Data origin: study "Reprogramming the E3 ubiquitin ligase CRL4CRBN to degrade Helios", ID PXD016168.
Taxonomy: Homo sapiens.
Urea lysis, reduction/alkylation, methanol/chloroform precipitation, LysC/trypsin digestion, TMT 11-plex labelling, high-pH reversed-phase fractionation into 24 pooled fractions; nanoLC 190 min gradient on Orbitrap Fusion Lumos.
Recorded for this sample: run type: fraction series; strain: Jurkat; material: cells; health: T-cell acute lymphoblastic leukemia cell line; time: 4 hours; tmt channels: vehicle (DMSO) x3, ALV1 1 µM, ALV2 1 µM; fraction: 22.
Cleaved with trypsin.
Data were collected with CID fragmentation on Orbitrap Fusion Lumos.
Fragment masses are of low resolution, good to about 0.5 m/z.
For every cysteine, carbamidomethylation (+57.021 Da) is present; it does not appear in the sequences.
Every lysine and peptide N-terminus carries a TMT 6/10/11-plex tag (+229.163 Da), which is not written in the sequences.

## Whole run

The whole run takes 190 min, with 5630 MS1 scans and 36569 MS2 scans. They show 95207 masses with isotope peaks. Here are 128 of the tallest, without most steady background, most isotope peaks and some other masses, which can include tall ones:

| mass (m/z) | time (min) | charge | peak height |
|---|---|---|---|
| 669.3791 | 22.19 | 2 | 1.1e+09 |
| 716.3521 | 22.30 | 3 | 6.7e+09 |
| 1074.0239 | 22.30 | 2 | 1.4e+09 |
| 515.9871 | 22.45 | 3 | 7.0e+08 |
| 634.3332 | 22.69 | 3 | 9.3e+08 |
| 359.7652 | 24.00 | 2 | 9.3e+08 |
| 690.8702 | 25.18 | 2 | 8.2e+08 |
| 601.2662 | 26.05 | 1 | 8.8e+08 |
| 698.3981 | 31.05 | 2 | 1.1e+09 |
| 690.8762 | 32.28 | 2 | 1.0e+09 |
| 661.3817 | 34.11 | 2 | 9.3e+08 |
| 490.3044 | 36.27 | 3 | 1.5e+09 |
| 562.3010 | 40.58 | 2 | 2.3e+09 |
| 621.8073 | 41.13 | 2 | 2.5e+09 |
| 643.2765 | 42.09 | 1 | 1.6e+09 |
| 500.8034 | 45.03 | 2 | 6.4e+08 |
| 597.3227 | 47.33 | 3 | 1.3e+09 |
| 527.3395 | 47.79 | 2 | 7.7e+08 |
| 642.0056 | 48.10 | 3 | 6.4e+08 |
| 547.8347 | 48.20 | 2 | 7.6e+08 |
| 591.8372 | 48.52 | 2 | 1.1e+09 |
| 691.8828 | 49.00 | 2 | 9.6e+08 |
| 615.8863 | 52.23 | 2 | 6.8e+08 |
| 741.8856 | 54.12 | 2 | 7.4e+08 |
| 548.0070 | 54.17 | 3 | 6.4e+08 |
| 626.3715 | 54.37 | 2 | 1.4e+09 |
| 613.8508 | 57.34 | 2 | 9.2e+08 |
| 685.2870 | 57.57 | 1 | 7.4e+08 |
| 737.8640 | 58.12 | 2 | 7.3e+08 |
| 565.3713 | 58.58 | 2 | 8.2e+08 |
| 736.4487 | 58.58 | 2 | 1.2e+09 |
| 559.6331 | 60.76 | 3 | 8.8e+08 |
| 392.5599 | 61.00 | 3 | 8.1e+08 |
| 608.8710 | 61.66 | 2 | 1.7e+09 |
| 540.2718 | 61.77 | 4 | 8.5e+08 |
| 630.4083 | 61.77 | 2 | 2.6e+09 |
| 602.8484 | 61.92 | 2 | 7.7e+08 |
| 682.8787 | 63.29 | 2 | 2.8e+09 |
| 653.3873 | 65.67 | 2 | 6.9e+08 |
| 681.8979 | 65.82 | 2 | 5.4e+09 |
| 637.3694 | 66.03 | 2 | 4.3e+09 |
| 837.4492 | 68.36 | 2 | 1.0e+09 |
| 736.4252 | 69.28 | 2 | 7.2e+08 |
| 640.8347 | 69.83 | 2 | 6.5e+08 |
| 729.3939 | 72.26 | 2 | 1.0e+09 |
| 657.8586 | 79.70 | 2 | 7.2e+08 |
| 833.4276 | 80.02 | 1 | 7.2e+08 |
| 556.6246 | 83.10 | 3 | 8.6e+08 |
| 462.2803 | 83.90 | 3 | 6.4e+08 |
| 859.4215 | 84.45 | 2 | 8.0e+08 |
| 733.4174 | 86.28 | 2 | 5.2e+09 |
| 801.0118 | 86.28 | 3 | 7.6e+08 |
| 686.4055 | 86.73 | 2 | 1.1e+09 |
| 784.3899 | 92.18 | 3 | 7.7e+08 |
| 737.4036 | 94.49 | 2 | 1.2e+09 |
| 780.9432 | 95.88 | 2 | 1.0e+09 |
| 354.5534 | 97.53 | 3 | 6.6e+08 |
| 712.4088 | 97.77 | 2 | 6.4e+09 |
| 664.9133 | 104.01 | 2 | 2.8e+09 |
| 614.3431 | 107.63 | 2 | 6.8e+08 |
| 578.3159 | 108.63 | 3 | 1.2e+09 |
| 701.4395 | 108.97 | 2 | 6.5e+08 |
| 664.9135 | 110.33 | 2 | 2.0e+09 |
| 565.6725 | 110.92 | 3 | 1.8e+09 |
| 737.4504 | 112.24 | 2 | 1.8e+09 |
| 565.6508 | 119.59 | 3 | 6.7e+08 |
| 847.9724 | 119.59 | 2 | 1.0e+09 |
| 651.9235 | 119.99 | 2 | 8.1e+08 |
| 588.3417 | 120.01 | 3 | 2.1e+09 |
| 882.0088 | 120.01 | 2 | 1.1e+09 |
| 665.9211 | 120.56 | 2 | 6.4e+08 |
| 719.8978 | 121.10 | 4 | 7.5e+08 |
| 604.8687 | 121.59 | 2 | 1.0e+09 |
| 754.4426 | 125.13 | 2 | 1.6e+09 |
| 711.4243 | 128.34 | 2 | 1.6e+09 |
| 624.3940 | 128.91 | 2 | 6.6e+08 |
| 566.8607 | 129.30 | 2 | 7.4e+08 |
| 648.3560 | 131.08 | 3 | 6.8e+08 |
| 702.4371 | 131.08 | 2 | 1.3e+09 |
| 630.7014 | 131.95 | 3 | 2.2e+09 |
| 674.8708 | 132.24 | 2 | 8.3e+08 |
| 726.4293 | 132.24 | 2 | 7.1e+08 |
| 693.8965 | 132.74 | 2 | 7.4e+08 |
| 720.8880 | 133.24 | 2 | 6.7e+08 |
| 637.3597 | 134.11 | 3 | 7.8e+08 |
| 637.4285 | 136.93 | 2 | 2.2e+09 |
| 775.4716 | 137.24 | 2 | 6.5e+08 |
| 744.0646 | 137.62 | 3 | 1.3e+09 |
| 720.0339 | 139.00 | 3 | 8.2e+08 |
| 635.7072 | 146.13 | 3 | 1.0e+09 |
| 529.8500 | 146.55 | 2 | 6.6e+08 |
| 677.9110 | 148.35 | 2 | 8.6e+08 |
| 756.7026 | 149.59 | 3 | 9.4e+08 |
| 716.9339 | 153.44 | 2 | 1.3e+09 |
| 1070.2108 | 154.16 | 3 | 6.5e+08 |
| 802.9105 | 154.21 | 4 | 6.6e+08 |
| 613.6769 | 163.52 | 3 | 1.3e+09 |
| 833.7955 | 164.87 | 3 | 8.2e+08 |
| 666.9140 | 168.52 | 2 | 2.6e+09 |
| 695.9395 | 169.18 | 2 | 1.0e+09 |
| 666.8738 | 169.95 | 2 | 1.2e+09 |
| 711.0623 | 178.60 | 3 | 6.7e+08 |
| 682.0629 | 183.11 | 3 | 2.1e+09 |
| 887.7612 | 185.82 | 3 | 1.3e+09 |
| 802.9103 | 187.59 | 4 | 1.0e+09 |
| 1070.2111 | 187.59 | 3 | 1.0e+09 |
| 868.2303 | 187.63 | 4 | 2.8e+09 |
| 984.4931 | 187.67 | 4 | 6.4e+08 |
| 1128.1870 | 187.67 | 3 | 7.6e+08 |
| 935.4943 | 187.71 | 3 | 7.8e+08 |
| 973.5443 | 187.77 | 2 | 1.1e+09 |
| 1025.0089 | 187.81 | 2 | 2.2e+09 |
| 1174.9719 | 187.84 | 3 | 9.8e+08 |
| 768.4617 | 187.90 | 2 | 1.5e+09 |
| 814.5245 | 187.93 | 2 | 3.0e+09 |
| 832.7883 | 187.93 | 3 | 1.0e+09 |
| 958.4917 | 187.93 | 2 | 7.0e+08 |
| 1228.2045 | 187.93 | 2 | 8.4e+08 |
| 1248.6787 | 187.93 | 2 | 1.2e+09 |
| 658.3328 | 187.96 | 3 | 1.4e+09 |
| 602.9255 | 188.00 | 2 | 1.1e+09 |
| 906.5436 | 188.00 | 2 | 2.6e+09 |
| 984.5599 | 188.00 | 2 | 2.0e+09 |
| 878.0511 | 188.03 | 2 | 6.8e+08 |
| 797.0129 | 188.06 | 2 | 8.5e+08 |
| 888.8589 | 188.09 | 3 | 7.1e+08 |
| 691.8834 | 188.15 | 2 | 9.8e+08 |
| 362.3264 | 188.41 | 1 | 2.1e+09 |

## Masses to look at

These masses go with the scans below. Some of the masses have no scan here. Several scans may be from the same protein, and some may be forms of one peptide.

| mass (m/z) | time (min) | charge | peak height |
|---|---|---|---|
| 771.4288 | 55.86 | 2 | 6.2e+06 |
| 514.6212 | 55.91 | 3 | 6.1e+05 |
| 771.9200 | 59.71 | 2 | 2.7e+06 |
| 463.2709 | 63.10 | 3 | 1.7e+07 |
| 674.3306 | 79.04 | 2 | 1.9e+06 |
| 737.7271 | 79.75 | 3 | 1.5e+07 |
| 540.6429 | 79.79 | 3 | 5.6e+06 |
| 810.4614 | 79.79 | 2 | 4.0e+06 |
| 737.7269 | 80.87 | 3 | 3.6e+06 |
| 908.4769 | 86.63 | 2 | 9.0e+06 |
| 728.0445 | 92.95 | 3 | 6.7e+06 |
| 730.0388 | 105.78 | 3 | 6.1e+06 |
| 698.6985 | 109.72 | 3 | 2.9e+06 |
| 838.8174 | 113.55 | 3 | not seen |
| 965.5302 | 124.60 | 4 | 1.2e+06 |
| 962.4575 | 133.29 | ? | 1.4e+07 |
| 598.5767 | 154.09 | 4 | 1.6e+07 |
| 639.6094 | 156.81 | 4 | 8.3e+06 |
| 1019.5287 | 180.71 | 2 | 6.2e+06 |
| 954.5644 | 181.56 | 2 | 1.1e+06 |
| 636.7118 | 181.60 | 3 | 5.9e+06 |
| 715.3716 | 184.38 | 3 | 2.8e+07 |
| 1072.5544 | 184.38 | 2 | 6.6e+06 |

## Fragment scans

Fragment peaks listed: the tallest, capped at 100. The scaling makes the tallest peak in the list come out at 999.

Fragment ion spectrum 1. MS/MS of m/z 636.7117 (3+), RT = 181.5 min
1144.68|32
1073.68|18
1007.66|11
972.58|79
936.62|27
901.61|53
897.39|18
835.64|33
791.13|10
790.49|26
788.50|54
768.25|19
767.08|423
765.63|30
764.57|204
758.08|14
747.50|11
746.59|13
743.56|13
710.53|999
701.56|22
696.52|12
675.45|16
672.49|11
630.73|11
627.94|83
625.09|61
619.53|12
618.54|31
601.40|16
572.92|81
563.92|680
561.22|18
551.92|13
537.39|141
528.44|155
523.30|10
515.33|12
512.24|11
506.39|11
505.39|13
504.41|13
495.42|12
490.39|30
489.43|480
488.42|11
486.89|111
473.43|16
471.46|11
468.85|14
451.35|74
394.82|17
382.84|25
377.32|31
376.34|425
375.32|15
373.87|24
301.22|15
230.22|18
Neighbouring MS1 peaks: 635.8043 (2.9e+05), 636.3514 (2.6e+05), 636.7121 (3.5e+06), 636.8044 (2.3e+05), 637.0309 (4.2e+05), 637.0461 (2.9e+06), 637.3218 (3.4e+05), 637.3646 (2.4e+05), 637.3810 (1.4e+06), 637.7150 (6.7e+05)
Ions assigned: 376.34 -> y1 +K | 489.43 -> y2 +L | 764.57 -> y4 +QF | 382.84 -> y4++ | 835.64 -> y5 +A | 936.62 -> y6 +T | 788.50 -> b5 | 901.61 -> b6 +L | 451.35 -> b6++ | 972.58 -> b7 +A | 486.89 -> b7++ | 1073.68 -> b8 +T | 537.39 -> b8++ | 1144.68 -> b9 +A | 572.92 -> b9++ | 710.53 -> b11++ +QF | 767.08 -> b12++ +L | 618.54 -> y3-H2O | 528.44 -> b8-H2O++ | 563.92 -> b9-H2O++ | 627.94 -> b10-H2O++ | 701.56 -> b11-H2O++ | 377.32 -> y1 isotope | 490.39 -> y2 isotope | 619.53 -> y3-H2O isotope | 765.63 -> y4 isotope
Suggested sequence: STEQILATAQFLK - 0.99
Protein: Zinc finger and BTB domain-containing protein 24 (ZBTB24, O43167)

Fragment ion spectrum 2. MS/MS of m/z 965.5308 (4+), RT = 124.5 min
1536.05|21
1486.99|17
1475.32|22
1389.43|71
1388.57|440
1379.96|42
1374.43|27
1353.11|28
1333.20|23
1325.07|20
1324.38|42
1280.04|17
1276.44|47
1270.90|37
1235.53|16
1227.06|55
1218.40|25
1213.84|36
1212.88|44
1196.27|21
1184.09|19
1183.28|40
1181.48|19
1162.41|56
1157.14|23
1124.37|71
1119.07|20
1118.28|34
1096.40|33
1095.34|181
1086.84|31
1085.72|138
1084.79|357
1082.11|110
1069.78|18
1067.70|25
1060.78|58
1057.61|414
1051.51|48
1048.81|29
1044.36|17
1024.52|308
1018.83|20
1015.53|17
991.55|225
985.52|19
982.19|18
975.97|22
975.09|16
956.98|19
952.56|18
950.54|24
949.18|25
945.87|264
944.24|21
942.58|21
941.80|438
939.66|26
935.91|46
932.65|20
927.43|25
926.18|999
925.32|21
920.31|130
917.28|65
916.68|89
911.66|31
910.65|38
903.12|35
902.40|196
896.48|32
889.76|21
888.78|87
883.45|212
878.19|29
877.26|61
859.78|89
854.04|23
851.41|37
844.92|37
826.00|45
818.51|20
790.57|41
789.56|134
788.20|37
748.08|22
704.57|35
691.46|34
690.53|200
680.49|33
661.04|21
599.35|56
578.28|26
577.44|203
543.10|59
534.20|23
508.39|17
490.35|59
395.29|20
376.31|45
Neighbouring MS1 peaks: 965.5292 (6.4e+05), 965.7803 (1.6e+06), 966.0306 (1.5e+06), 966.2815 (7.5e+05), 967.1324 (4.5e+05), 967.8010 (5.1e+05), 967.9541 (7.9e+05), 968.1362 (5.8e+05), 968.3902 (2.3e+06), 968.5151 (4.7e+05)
Ions assigned: 376.31 -> y1 +K | 490.35 -> y2 +N | 577.44 -> y3 +S | 690.53 -> y4 +I | 789.56 -> y5 +V | 888.78 -> y6 +V | 1084.79 -> y8 +PV | 1212.88 -> y10 +GA | 1183.28 -> y19++ | 680.49 -> b4 | 859.78 -> b19+++ | 1324.38 -> b20++ +A | 883.45 -> b20+++ | 902.40 -> b21+++ +G | 1388.57 -> b22++ +A | 926.18 -> b22+++ | 991.55 -> b24+++ +PV | 1536.05 -> b25++ +V | 1024.52 -> b25+++ | 1057.61 -> b26+++ +V | 1095.34 -> b27+++ +I | 1067.70 -> y8-NH3 | 578.28 -> y3 isotope | 691.46 -> y4 isotope | 790.57 -> y5 isotope | 889.76 -> y6 isotope | 1085.72 -> y8 isotope | 1213.84 -> y10 isotope
Suggested sequence: AYTDFQNNHSSPKPTTLNTAGAPVVVISNK - 0.99
Protein: Zinc finger and BTB domain-containing protein 24 (ZBTB24, O43167)

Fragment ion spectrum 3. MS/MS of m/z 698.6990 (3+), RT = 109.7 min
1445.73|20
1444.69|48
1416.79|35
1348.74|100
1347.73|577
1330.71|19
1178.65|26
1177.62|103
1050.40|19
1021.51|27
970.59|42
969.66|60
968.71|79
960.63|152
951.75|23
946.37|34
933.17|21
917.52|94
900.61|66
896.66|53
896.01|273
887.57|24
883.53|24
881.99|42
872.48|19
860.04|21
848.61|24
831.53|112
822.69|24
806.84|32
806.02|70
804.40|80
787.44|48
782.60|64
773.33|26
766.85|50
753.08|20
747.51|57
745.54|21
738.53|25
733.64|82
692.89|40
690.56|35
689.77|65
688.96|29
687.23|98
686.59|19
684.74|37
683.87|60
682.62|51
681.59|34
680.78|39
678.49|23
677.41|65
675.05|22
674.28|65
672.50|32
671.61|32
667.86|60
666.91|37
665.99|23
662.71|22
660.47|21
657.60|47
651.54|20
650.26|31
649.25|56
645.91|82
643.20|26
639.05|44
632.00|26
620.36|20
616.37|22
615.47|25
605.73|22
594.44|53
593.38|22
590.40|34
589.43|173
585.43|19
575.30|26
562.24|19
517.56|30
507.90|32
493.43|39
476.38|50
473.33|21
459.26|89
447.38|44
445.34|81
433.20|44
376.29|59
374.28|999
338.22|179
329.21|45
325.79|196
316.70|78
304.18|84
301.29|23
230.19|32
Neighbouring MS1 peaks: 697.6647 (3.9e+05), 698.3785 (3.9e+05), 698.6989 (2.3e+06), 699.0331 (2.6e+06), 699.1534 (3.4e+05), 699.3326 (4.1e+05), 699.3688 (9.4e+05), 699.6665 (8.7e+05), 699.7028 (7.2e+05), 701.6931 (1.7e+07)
Ions assigned: 304.18 -> y2 +ER | 433.20 -> y3 +E | 562.24 -> y4 +E | 804.40 -> y6 +NQ | 1177.62 -> y9 +PYL | 1347.73 -> y11 +GI | 883.53 -> y14++ +FRN[Deamidated] | 329.21 -> b1 +V | 476.38 -> b2 +F | 747.51 -> b4 +RN[Deamidated] | 374.28 -> b4++ | 507.90 -> b7++ +GIP | 831.53 -> b12++ | 896.01 -> b13++ +E | 960.63 -> b14++ +E | 301.29 -> a1 | 459.26 -> y7++ or b6++ | 589.43 -> y9++ or b8++ | 645.91 -> b9++ or y10++ | 917.52 -> b6 or y7 | 1178.65 -> y9 isotope | 1348.74 -> y11 isotope
Suggested sequence: VFRN[Deamidated]GIPYLNQEEER - 0.98
Protein: Poly(A)-specific ribonuclease PARN (PARN, O95453)

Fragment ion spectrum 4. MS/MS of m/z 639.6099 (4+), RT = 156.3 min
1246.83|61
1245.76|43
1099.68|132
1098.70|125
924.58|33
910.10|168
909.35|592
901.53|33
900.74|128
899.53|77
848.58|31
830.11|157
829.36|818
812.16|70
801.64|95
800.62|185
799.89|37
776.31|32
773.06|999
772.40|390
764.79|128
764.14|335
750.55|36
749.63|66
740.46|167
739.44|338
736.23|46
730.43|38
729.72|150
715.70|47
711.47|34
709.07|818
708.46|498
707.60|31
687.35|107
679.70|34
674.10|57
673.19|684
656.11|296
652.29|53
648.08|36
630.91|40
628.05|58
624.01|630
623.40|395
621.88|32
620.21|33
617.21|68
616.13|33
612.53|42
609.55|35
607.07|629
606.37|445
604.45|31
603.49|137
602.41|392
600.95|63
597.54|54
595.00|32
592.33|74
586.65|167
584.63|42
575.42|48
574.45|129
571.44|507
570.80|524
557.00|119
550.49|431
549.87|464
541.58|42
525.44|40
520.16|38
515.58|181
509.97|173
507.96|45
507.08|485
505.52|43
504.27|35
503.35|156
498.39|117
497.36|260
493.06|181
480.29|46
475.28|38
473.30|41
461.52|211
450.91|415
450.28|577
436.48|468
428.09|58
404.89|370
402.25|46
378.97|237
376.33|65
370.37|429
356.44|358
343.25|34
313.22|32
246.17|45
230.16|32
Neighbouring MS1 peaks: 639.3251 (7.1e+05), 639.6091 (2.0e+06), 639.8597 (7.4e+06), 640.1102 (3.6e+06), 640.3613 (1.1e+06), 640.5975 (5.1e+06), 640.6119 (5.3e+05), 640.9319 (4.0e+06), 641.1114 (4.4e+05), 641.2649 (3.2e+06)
Ions assigned: 497.36 -> y4 | 1098.70 -> y7 +PFK | 549.87 -> y7++ | 1245.76 -> y8 +F | 623.40 -> y8++ | 673.19 -> y9++ +V | 708.46 -> y10++ +A | 772.40 -> y11++ +Q | 515.58 -> y11+++ | 829.36 -> y12++ +L | 909.35 -> y13++ +C | 343.25 -> b1 +L | 503.35 -> b2 +C | 602.41 -> b3 +V | 739.44 -> b4 +H | 370.37 -> b4++ | 899.53 -> b5 +C | 450.28 -> b5++ | 507.08 -> b6++ +L | 570.80 -> b7++ +Q | 606.37 -> b8++ +A | 656.11 -> b9++ +V | 729.72 -> b10++ +F | 687.35 -> b13+++ +PFK | 480.29 -> y4-NH3 | 475.28 -> a2 | 574.45 -> a3 | 498.39 -> y4 isotope | 504.27 -> b2 isotope | 603.49 -> b3 isotope | 740.46 -> b4 isotope
Suggested sequence: LCVHCLQAVFPFKPPQR - 0.99
Protein: MAU2 chromatid cohesion factor homolog (MAU2, Q9Y6X3)

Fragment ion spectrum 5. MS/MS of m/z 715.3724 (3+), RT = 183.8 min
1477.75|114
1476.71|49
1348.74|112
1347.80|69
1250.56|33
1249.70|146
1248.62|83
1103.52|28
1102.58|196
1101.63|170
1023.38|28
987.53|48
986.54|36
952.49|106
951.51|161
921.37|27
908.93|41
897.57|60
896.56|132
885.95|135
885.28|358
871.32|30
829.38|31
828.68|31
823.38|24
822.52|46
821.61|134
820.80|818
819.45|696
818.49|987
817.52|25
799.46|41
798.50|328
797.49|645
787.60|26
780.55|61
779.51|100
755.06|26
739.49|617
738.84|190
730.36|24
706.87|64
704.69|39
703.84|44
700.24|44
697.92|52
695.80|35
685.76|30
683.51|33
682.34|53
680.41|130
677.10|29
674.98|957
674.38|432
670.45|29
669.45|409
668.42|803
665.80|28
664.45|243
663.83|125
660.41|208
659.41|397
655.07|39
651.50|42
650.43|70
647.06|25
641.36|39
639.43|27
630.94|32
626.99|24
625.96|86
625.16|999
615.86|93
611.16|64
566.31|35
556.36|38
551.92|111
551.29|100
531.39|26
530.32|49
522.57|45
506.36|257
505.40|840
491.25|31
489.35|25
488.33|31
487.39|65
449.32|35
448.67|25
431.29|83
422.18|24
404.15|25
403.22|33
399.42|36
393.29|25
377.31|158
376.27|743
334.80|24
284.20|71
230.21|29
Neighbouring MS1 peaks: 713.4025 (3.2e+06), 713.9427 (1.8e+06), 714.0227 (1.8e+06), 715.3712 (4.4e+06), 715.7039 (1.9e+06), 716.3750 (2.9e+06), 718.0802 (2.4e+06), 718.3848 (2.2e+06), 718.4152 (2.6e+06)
Ions assigned: 376.27 -> y1 +K | 505.40 -> y2 +E | 668.42 -> y3 +Y | 797.49 -> y4 +E | 896.56 -> y5 +V | 522.57 -> y6++ +F | 663.83 -> y9++ +PAD | 393.29 -> b1 +Y | 556.36 -> b2 +Y | 818.49 -> b4 +YV | 986.54 -> b6 +PA | 1101.63 -> b7 +D | 551.29 -> b7++ | 1248.62 -> b8 +F | 625.16 -> b8++ | 1347.80 -> b9 +V | 674.38 -> b9++ | 1476.71 -> b10 +E | 738.84 -> b10++ | 820.80 -> b11++ +Y | 885.28 -> b12++ +E | 487.39 -> y2-H2O | 650.43 -> y3-H2O | 779.51 -> y4-H2O | 377.31 -> y1 isotope | 506.36 -> y2 isotope | 669.45 -> y3 isotope | 780.55 -> y4-H2O isotope | 798.50 -> y4 isotope
Suggested sequence: YYYVPADFVEYEK - 0.99
Protein: Phosphorylase b kinase regulatory subunit beta (PHKB, Q93100)

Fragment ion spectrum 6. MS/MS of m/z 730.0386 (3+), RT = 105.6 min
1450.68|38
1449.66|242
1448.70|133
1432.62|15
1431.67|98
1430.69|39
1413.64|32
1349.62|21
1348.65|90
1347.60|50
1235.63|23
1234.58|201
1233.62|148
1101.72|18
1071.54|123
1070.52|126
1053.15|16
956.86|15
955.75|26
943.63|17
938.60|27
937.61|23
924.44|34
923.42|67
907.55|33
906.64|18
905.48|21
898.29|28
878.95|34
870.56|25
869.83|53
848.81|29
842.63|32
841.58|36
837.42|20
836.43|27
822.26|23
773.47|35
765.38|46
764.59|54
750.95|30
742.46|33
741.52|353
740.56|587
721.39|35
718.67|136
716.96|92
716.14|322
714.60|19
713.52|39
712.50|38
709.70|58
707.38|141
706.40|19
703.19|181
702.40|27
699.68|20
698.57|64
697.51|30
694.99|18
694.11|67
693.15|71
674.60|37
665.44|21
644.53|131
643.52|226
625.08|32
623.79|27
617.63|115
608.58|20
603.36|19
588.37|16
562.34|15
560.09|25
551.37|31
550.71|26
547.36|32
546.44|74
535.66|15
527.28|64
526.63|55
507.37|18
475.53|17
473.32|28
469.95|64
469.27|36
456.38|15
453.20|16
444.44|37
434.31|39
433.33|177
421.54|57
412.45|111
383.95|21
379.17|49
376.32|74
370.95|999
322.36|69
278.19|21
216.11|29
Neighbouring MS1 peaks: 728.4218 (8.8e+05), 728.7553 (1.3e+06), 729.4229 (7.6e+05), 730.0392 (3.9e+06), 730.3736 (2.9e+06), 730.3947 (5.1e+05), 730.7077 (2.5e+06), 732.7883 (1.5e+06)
Ions assigned: 376.32 -> y1 +K | 433.33 -> y2 +G | 546.44 -> y3 +L | 643.52 -> y4 +P | 740.56 -> y5 +P | 370.95 -> y5++ | 841.58 -> y6 +T | 955.75 -> y7 +N | 560.09 -> y8++ +Y | 473.32 -> b2 +QD | 588.37 -> b3 +D | 836.43 -> b5 +M[Oxidation]T | 923.42 -> b6 +S | 1070.52 -> b7 +F | 1233.62 -> b8 +Y | 617.63 -> b8++ | 1347.60 -> b9 +N | 1448.70 -> b10 +T | 773.47 -> b11++ +P | 937.61 -> y7-H2O | 938.60 -> y7-NH3 | 718.67 -> y11-H2O++ | 905.48 -> b6-H2O | 1430.69 -> b10-H2O | 1431.67 -> b10-NH3 | 716.14 -> b10-H2O++ | 707.38 -> a4 | 434.31 -> y2 isotope | 547.36 -> y3 isotope | 741.52 -> y5 isotope | 924.44 -> b6 isotope | 956.86 -> y7 isotope | 1432.62 -> b10-NH3 isotope
Suggested sequence: QDDM[Oxidation]TSFYNTPPLGK - 0.99
Protein: Phosphorylase b kinase regulatory subunit beta (PHKB, Q93100)

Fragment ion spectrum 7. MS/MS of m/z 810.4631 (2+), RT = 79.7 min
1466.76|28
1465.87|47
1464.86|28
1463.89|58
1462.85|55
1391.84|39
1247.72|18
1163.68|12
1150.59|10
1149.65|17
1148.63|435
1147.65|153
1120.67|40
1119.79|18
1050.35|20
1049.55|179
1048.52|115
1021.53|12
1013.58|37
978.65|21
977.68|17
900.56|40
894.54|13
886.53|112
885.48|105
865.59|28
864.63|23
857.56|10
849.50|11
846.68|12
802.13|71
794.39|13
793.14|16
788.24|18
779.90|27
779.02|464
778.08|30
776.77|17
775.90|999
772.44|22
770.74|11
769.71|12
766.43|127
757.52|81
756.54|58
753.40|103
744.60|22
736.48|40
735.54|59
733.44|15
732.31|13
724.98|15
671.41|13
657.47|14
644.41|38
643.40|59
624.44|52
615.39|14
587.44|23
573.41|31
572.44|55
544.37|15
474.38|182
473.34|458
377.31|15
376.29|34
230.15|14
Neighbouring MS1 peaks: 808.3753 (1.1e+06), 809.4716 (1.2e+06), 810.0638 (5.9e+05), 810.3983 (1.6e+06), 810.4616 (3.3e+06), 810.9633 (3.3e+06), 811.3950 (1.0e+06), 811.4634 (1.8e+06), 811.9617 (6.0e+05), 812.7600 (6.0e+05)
Ions assigned: 376.29 -> y1 +K | 473.34 -> y2 +P | 735.54 -> y4 +YV | 864.63 -> y5 +E | 643.40 -> b7 | 756.54 -> b8 +L | 885.48 -> b9 +E | 1048.52 -> b10 +Y | 1147.65 -> b11 +V | 474.38 -> y2 isotope
Suggested sequence: GGGGGGALEYVPK - 0.99
Protein: RNA exonuclease 1 homolog (REXO1, Q8N1G1)

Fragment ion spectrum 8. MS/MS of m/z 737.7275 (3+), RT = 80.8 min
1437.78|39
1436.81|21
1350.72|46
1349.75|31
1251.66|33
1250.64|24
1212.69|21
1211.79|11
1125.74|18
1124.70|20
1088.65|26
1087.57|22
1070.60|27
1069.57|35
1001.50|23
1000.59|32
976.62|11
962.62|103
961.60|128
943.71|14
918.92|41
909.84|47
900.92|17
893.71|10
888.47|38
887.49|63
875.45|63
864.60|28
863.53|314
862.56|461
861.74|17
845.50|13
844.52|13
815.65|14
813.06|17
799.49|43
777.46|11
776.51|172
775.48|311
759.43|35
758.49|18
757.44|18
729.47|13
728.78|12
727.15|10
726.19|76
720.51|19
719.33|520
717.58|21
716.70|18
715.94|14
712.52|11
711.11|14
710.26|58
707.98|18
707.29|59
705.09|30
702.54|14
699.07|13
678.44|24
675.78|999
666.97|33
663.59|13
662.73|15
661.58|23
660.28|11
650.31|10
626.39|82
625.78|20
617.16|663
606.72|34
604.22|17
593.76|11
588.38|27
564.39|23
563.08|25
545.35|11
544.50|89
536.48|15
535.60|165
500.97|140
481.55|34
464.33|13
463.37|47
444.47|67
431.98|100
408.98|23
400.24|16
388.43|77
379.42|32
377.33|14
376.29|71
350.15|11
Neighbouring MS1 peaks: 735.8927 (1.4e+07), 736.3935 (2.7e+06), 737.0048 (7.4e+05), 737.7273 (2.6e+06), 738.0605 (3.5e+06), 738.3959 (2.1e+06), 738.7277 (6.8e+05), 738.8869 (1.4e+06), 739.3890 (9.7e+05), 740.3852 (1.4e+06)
Ions assigned: 376.29 -> y1 +K | 463.37 -> y2 +S | 564.39 -> y3 +T | 678.44 -> y4 +N | 775.48 -> y5 +P | 388.43 -> y5++ | 862.56 -> y6 +S | 431.98 -> y6++ | 961.60 -> y7 +V | 759.43 -> b6 | 887.49 -> b8 +GA | 1000.59 -> b9 +L | 500.97 -> b9++ | 1087.57 -> b10 +S | 544.50 -> b10++ | 1250.64 -> b11 +Y | 1349.75 -> b12 +V | 675.78 -> b12++ | 1436.81 -> b13 +S | 719.33 -> b13++ | 799.49 -> b7-NH3 | 1069.57 -> b10-H2O | 535.60 -> b10-H2O++ | 617.16 -> b11-H2O++ | 377.33 -> y1 isotope | 464.33 -> y2 isotope | 776.51 -> y5 isotope | 863.53 -> y6 isotope | 888.47 -> b8 isotope | 1001.50 -> b9 isotope
Suggested sequence: SQAN[Deamidated]GAGALSYVSPNTSK - 0.90 or SQ[Deamidated]ANGAGALSYVSPNTSK - 0.05
Protein: Poly(A)-specific ribonuclease PARN (PARN, O95453)

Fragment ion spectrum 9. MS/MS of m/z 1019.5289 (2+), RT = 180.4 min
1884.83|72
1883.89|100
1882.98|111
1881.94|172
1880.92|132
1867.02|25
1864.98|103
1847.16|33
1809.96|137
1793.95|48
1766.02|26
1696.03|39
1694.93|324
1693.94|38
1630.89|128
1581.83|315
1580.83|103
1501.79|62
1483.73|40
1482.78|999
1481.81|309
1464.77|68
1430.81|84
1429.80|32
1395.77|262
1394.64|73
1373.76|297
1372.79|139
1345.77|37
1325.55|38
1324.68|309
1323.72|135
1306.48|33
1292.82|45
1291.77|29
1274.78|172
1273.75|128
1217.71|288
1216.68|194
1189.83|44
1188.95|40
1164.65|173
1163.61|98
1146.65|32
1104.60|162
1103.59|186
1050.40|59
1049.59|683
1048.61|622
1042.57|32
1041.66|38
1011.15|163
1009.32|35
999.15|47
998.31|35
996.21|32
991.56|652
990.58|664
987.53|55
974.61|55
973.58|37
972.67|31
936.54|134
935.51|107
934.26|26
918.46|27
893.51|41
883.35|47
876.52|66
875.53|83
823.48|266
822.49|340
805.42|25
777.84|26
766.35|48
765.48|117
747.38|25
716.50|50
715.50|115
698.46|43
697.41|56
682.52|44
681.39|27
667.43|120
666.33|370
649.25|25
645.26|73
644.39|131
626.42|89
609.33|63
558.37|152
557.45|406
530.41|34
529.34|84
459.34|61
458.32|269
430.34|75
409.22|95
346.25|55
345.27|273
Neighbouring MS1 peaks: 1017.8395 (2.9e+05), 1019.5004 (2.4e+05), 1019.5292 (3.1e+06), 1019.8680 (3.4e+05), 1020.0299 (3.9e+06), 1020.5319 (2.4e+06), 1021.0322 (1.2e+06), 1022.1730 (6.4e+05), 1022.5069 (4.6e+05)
Ions assigned: 409.22 -> y3 +YAR | 609.33 -> y5 +AE | 666.33 -> y6 +G | 765.48 -> y7 +V | 822.49 -> y8 +G | 935.51 -> y9 +L | 1048.61 -> y10 +L | 1163.61 -> y11 +D | 1323.72 -> y12 +C | 1394.64 -> y13 +A | 1481.81 -> y14 +S | 1580.83 -> y15 +V | 1693.94 -> y16 +L | 345.27 -> b1 +D | 458.32 -> b2 +L | 557.45 -> b3 +V | 644.39 -> b4 +S | 715.50 -> b5 +A | 875.53 -> b6 +C | 990.58 -> b7 +D | 1103.59 -> b8 +L | 1216.68 -> b9 +L | 1273.75 -> b10 +G | 1372.79 -> b11 +V | 1429.80 -> b12 +G | 649.25 -> y6-NH3 | 747.38 -> y7-H2O | 805.42 -> y8-NH3 | 918.46 -> y9-NH3 | 1146.65 -> y11-NH3 | 1464.77 -> y14-NH3 | 626.42 -> b4-H2O | 697.41 -> b5-H2O | 1482.78 -> b13-H2O | 430.34 -> a2 | 529.34 -> a3 | 459.34 -> b2 isotope | 558.37 -> b3 isotope | 645.26 -> b4 isotope | 667.43 -> y6 isotope | 716.50 -> b5 isotope | 766.35 -> y7 isotope | 1104.60 -> b8 isotope | 1483.73 -> b13-H2O isotope
Suggested sequence: DLVSACDLLGVGAEYAR - 0.99
Protein: MAU2 chromatid cohesion factor homolog (MAU2, Q9Y6X3)

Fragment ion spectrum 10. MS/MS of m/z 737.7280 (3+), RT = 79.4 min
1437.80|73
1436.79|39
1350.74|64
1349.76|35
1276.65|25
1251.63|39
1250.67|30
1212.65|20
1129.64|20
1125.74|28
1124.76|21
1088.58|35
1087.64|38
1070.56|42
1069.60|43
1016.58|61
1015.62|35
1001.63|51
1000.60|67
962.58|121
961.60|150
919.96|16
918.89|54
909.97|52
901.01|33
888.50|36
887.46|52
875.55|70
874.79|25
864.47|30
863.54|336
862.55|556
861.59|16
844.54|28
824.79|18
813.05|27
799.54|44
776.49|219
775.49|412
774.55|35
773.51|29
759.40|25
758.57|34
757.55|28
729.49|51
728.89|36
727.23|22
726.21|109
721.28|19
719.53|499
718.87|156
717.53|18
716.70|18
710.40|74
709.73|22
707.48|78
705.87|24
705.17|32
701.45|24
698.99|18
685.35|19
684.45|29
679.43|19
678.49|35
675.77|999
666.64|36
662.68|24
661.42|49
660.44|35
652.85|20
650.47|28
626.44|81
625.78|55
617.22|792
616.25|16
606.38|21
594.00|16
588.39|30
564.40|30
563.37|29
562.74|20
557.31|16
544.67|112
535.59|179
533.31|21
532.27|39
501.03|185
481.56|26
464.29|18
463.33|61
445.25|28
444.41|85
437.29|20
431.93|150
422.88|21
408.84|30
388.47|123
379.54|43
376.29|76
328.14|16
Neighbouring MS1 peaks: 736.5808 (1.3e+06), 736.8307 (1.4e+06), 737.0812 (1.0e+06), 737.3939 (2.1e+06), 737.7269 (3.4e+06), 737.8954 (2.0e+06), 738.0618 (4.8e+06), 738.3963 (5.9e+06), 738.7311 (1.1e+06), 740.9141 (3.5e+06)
Same precursor as scan 8. Recurring here: scan 8's y2, y3, y4, y5, y5++, y6, y6++ and y7.
Ions assigned: 376.29 -> y1 +K | 463.33 -> y2 +S | 564.40 -> y3 +T | 678.49 -> y4 +N | 775.49 -> y5 +P | 388.47 -> y5++ | 862.55 -> y6 +S | 431.93 -> y6++ | 961.60 -> y7 +V | 1124.76 -> y8 +Y | 606.38 -> y9++ +S | 887.46 -> b8 | 444.41 -> b8++ | 1000.60 -> b9 +L | 501.03 -> b9++ | 1087.64 -> b10 +S | 544.67 -> b10++ | 1250.67 -> b11 +Y | 1349.76 -> b12 +V | 675.77 -> b12++ | 1436.79 -> b13 +S | 718.87 -> b13++ | 661.42 -> y4-NH3 | 844.54 -> y6-H2O | 1069.60 -> b10-H2O | 535.59 -> b10-H2O++ | 617.22 -> b11-H2O++ | 464.29 -> y2 isotope | 679.43 -> y4 isotope | 776.49 -> y5 isotope | 863.54 -> y6 isotope | 888.50 -> b8 isotope | 1001.63 -> b9 isotope
Suggested sequence: SQAN[Deamidated]GAGALSYVSPNTSK - 0.85 or SQ[Deamidated]ANGAGALSYVSPNTSK - 0.05
Protein: Poly(A)-specific ribonuclease PARN (PARN, O95453)

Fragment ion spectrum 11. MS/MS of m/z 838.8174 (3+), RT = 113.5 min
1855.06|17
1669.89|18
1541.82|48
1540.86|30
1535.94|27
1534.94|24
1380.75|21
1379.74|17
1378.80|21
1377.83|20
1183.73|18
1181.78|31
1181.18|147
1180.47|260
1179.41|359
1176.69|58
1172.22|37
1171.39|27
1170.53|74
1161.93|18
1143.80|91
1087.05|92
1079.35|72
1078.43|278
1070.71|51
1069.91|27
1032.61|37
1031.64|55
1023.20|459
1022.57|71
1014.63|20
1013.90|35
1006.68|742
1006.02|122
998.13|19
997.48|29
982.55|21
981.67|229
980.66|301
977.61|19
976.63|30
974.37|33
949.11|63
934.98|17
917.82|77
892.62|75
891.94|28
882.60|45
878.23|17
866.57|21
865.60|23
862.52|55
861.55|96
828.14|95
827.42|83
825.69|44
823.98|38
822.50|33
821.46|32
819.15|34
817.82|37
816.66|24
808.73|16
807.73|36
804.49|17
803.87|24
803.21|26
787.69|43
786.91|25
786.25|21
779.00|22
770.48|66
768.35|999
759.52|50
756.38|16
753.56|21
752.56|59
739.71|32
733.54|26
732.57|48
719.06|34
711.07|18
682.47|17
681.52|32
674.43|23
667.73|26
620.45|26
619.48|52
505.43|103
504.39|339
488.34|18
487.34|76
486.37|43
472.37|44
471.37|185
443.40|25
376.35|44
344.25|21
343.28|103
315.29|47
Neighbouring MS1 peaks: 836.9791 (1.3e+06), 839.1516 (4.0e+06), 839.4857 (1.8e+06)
Ions assigned: 376.35 -> y1 +K | 504.39 -> y2 +Q | 619.48 -> y3 +D | 732.57 -> y4 +I | 861.55 -> y5 +E | 976.63 -> y6 +D | 739.71 -> y9++ +GSK | 1534.94 -> y10 +G | 768.35 -> y10++ | 825.69 -> y11++ +D | 1022.57 -> y15++ | 1087.05 -> y16++ +Q | 343.28 -> b1 +I | 471.37 -> b2 +Q | 681.52 -> b4 +PL | 752.56 -> b5 +A | 865.60 -> b6 +I | 980.66 -> b7 +D | 1181.78 -> b10 +GGS | 827.42 -> b12++ +KD | 1006.02 -> b15++ +EID | 486.37 -> y2-H2O | 1078.43 -> y16-NH3++ | 315.29 -> a1 | 443.40 -> a2 | 472.37 -> b2 isotope | 505.43 -> y2 isotope | 620.45 -> y3 isotope | 682.47 -> b4 isotope | 733.54 -> y4 isotope | 753.56 -> b5 isotope | 862.52 -> y5 isotope | 977.61 -> y6 isotope | 981.67 -> b7 isotope | 1535.94 -> y10 isotope
Suggested sequence: IQPLAIDGGSKDEIDQK - 0.99
Protein: DNA repair and recombination protein RAD54-like (RAD54L, Q92698)

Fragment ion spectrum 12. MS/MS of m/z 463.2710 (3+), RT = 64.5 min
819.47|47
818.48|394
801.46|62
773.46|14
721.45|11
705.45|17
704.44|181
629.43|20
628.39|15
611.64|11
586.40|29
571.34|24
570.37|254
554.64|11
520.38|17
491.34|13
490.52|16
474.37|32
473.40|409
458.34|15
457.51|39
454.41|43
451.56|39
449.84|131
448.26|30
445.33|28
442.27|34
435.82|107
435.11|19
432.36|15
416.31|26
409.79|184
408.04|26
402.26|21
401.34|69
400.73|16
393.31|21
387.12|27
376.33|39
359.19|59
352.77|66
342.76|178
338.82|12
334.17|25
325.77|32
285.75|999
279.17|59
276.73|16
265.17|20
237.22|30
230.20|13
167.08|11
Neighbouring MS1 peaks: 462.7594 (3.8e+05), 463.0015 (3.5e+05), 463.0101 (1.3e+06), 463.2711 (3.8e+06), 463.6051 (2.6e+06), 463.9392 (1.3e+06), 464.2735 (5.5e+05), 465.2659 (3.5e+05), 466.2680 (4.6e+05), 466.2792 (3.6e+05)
Ions assigned: 376.33 -> y1 +K | 473.40 -> y2 +P | 237.22 -> y2++ | 570.37 -> y3 +P | 285.75 -> y3++ | 342.76 -> y4++ +N | 416.31 -> y5++ +F | 359.19 -> b1 +E | 704.44 -> b4 +TPF | 352.77 -> b4++ | 818.48 -> b5 +N | 409.79 -> b5++ | 442.27 -> b2-H2O | 801.46 -> b5-NH3 | 474.37 -> y2 isotope | 571.34 -> y3 isotope | 705.45 -> b4 isotope | 819.47 -> b5 isotope
Suggested sequence: ETPFNPPK - 0.99
Protein: Poly(A)-specific ribonuclease PARN (PARN, O95453)

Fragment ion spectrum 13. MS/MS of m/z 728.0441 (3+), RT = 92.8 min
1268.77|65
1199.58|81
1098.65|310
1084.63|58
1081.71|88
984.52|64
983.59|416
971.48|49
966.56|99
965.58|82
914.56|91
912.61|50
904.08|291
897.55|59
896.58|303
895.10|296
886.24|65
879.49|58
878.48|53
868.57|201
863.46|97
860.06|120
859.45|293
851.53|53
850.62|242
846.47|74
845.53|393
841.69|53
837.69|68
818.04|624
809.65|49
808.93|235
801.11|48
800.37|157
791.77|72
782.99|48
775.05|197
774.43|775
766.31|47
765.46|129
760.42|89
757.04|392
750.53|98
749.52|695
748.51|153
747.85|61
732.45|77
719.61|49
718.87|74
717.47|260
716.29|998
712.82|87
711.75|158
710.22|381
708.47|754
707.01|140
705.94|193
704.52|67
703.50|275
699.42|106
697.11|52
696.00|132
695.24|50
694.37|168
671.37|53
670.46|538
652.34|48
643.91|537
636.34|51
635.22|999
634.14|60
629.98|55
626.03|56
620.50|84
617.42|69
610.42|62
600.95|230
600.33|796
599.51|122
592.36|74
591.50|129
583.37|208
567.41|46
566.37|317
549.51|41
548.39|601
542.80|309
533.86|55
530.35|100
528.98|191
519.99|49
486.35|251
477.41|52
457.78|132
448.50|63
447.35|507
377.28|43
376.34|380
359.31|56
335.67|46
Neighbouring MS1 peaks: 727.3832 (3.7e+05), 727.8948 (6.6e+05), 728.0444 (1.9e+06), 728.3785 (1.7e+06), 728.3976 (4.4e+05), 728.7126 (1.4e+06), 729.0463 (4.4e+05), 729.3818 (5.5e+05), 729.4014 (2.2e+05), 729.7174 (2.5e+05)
Ions assigned: 376.34 -> y1 +K | 447.35 -> y2 +A | 548.39 -> y3 +T | 749.52 -> y5 +NS | 896.58 -> y6 +F | 983.59 -> y7 +S | 1098.65 -> y8 +D | 1268.77 -> y10 +GL | 635.22 -> y10++ | 708.47 -> y11++ +F | 757.04 -> y12++ +P | 800.37 -> y13++ +S | 912.61 -> y15++ +SH | 583.37 -> b3 +ESH | 670.46 -> b4 +S | 914.56 -> b6 +PF | 457.78 -> b6++ | 971.48 -> b7 +G | 486.35 -> b7++ | 1084.63 -> b8 +L | 542.80 -> b8++ | 1199.58 -> b9 +D | 600.33 -> b9++ | 643.91 -> b10++ +S | 774.43 -> b12++ +FN | 818.04 -> b13++ +S | 868.57 -> b14++ +T | 904.08 -> b15++ +A | 530.35 -> y3-H2O | 617.42 -> y4-H2O | 732.45 -> y5-NH3 | 879.49 -> y6-NH3 | 965.58 -> y7-H2O | 966.56 -> y7-NH3 | 699.42 -> y11-H2O++ | 652.34 -> b4-H2O | 591.50 -> b9-H2O++ | 765.46 -> b12-H2O++ | 808.93 -> b13-H2O++ | 859.45 -> b14-H2O++ | 895.10 -> b15-H2O++ | 377.28 -> y1 isotope | 448.50 -> y2 isotope | 549.51 -> y3 isotope | 671.37 -> b4 isotope | 750.53 -> y5 isotope | 897.55 -> y6 isotope | 984.52 -> y7 isotope
Suggested sequence: ESHSPFGLDSFNSTAK - 0.99
Protein: Lysine-specific demethylase 3B (KDM3B, Q7LBC6)

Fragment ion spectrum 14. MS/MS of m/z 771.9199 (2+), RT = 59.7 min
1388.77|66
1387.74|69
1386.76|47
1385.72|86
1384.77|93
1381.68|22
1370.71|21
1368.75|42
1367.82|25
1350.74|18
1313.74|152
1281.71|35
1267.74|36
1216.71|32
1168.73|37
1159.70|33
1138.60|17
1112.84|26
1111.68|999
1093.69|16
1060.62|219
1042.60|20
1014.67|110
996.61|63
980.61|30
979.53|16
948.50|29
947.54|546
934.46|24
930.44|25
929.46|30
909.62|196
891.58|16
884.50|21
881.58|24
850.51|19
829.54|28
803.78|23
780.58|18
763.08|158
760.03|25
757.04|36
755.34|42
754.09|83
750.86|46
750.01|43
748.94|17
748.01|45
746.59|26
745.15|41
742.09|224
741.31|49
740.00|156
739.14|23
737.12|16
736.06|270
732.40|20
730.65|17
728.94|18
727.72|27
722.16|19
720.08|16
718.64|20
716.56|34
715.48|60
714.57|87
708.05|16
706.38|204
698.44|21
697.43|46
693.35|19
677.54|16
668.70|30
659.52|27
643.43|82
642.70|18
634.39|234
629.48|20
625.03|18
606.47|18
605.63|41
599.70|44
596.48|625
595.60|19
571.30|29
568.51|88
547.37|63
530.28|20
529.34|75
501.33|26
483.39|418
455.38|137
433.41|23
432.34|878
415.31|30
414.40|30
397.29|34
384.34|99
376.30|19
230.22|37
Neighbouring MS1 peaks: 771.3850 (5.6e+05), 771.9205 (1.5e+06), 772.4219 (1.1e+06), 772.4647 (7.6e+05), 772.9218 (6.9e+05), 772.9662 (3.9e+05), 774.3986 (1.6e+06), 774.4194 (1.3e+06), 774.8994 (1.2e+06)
Ions assigned: 432.34 -> y4 | 547.37 -> y5 +N[Deamidated] | 634.39 -> y6 +S | 947.54 -> y9 +PSE | 1060.62 -> y10 +I | 1159.70 -> y11 +V | 1216.71 -> y12 +G | 384.34 -> b2 +PG | 483.39 -> b3 +V | 596.48 -> b4 +I | 780.58 -> b6 +PS | 909.62 -> b7 +E | 996.61 -> b8 +S | 1111.68 -> b9 +N[Deamidated] | 1168.73 -> b10 +G | 1281.71 -> b11 +L | 1368.75 -> b12 +S | 414.40 -> y4-H2O | 529.34 -> y5-H2O | 929.46 -> y9-H2O | 1042.60 -> y10-H2O | 891.58 -> b7-H2O | 1093.69 -> b9-H2O | 455.38 -> a3 | 568.51 -> a4 | 881.58 -> a7 | 763.08 -> p-H2O++ | 433.41 -> y4 isotope | 948.50 -> y9 isotope | 1112.84 -> b9 isotope
Suggested sequence: PGVIPSESN[Deamidated]GLSR - 0.99
Protein: Ubiquitin carboxyl-terminal hydrolase 1 (USP1, O94782)

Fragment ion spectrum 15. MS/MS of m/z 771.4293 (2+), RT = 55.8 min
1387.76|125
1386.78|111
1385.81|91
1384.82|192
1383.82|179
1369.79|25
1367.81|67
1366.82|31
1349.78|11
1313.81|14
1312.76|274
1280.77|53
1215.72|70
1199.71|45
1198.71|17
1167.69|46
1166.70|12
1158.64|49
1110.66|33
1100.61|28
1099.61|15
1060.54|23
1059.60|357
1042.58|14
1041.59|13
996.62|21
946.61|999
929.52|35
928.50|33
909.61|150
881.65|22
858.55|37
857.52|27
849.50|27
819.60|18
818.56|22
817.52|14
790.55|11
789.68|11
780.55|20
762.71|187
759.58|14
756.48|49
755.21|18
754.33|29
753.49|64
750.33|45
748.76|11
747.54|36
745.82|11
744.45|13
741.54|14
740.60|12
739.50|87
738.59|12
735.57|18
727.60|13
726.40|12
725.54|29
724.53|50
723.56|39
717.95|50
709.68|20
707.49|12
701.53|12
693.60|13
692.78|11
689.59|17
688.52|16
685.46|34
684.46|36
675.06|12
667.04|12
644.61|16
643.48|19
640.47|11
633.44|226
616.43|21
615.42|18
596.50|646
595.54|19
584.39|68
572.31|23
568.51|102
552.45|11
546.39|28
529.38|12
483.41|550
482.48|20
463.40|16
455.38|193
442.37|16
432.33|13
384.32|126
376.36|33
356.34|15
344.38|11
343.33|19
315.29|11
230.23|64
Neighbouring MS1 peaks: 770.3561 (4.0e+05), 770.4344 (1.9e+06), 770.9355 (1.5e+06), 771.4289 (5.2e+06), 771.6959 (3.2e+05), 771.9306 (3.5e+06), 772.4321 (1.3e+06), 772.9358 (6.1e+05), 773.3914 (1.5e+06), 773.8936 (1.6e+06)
Compared with scan 14, this peptide measures about 0.98 Da lighter. Shared peaks include scan 14's b2, b3, b4, b7 and b8.
Ions assigned: 546.39 -> y5 | 633.44 -> y6 +S | 849.50 -> y8 +SE | 946.61 -> y9 +P | 1059.60 -> y10 +I | 1158.64 -> y11 +V | 1215.72 -> y12 +G | 384.32 -> b2 +PG | 483.41 -> b3 +V | 596.50 -> b4 +I | 909.61 -> b7 +PSE | 996.62 -> b8 +S | 1110.66 -> b9 +N | 1167.69 -> b10 +G | 1280.77 -> b11 +L | 1367.81 -> b12 +S | 616.43 -> y6-NH3 | 928.50 -> y9-H2O | 929.52 -> y9-NH3 | 455.38 -> a3 | 568.51 -> a4 | 881.65 -> a7 | 762.71 -> p-H2O++ | 1060.54 -> y10 isotope
Suggested sequence: PGVIPSESNGLSR - 0.99
Protein: Ubiquitin carboxyl-terminal hydrolase 1 (USP1, O94782)

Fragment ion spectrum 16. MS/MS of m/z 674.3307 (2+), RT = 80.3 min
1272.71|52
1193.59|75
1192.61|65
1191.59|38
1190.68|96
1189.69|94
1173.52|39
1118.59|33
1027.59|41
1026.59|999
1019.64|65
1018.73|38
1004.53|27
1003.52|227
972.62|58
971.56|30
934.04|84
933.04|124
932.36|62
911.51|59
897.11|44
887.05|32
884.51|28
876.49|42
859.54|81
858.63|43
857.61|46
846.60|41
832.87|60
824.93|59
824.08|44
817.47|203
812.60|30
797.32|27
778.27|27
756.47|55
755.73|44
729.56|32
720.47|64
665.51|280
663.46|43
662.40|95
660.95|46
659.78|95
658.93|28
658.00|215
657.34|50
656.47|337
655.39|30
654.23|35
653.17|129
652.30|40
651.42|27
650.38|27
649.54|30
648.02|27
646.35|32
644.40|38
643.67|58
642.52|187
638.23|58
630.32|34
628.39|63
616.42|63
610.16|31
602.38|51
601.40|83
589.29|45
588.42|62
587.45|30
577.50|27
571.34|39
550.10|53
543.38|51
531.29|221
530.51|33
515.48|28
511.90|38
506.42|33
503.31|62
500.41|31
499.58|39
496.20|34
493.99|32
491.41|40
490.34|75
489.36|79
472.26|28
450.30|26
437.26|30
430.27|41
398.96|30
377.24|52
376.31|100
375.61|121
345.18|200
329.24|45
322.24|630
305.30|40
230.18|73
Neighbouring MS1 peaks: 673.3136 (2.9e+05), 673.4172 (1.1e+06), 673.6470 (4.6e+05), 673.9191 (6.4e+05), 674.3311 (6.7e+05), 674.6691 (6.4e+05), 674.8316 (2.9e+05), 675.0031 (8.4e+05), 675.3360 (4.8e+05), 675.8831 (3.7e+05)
Ions assigned: 322.24 -> y2 +FR | 437.26 -> y3 +D | 720.47 -> y6 +PGE | 817.47 -> y7 +P | 1003.52 -> y8 +W | 345.18 -> b1 +D | 531.29 -> b2 +W | 628.39 -> b3 +P | 911.51 -> b6 +PGE | 1026.59 -> b7 +D | 1173.52 -> b8 +F | 503.31 -> a2 | 665.51 -> p-H2O++ | 1004.53 -> y8 isotope | 1027.59 -> b7 isotope
Suggested sequence: DWPPGEDFR - 0.95
Protein: Lysine-specific demethylase 3B (KDM3B, Q7LBC6) (or a close relative)

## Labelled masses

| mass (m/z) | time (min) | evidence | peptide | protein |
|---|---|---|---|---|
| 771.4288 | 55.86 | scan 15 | PGVIPSESNGLSR | USP1 |
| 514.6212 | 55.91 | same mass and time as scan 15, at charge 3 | PGVIPSESNGLSR | USP1 |
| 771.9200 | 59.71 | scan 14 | PGVIPSESN[Deamidated]GLSR | USP1 |
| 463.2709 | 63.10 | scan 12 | ETPFNPPK | PARN |
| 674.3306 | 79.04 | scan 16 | DWPPGEDFR | KDM3B (or a close relative) |
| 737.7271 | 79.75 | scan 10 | SQAN[Deamidated]GAGALSYVSPNTSK (site uncertain) | PARN |
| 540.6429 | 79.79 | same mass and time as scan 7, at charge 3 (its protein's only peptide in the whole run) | GGGGGGALEYVPK | REXO1 (rests on one peptide) |
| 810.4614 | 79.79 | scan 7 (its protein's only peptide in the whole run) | GGGGGGALEYVPK | REXO1 (rests on one peptide) |
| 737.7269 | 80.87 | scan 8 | SQAN[Deamidated]GAGALSYVSPNTSK (site uncertain) | PARN |
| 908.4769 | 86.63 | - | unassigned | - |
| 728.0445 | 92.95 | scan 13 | ESHSPFGLDSFNSTAK | KDM3B |
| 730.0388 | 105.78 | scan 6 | QDDM[Oxidation]TSFYNTPPLGK | PHKB |
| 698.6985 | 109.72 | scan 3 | VFRN[Deamidated]GIPYLNQEEER | PARN |
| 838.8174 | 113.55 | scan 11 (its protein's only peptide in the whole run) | IQPLAIDGGSKDEIDQK | RAD54L (rests on one peptide) |
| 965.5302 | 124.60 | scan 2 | AYTDFQNNHSSPKPTTLNTAGAPVVVISNK | ZBTB24 |
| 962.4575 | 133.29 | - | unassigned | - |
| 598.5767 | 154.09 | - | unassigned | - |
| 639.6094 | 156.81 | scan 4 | LCVHCLQAVFPFKPPQR | MAU2 |
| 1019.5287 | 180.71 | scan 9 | DLVSACDLLGVGAEYAR | MAU2 |
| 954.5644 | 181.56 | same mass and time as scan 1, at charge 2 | STEQILATAQFLK | ZBTB24 |
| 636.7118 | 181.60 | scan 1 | STEQILATAQFLK | ZBTB24 |
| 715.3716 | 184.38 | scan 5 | YYYVPADFVEYEK | PHKB |
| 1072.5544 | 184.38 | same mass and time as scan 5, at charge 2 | YYYVPADFVEYEK | PHKB |

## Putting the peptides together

- Scans 1 and 2: 2 peptides of Zinc finger and BTB domain-containing protein 24 (ZBTB24, O43167). These scans cover residues 105-117 and 124-153 of its 697 residues.
- Scans 3, 8, 10 and 12: 3 peptides of Poly(A)-specific ribonuclease PARN (PARN, O95453). These scans cover residues 126-140, 151-168 and 352-359 of its 639 residues.
- Scans 4 and 9: 2 peptides of MAU2 chromatid cohesion factor homolog (MAU2, Q9Y6X3). These scans cover residues 46-62 and 160-176 of its 613 residues.
- Scans 5 and 6: 2 peptides of Phosphorylase b kinase regulatory subunit beta (PHKB, Q93100). These scans cover residues 409-421 and 1048-1062 of its 1093 residues.
- Scans 13 and 16: 2 peptides of Lysine-specific demethylase 3B (KDM3B, Q7LBC6). These scans cover residues 1250-1265 and 1487-1495 of its 1761 residues. 1 of the peptides could also come from a close relative.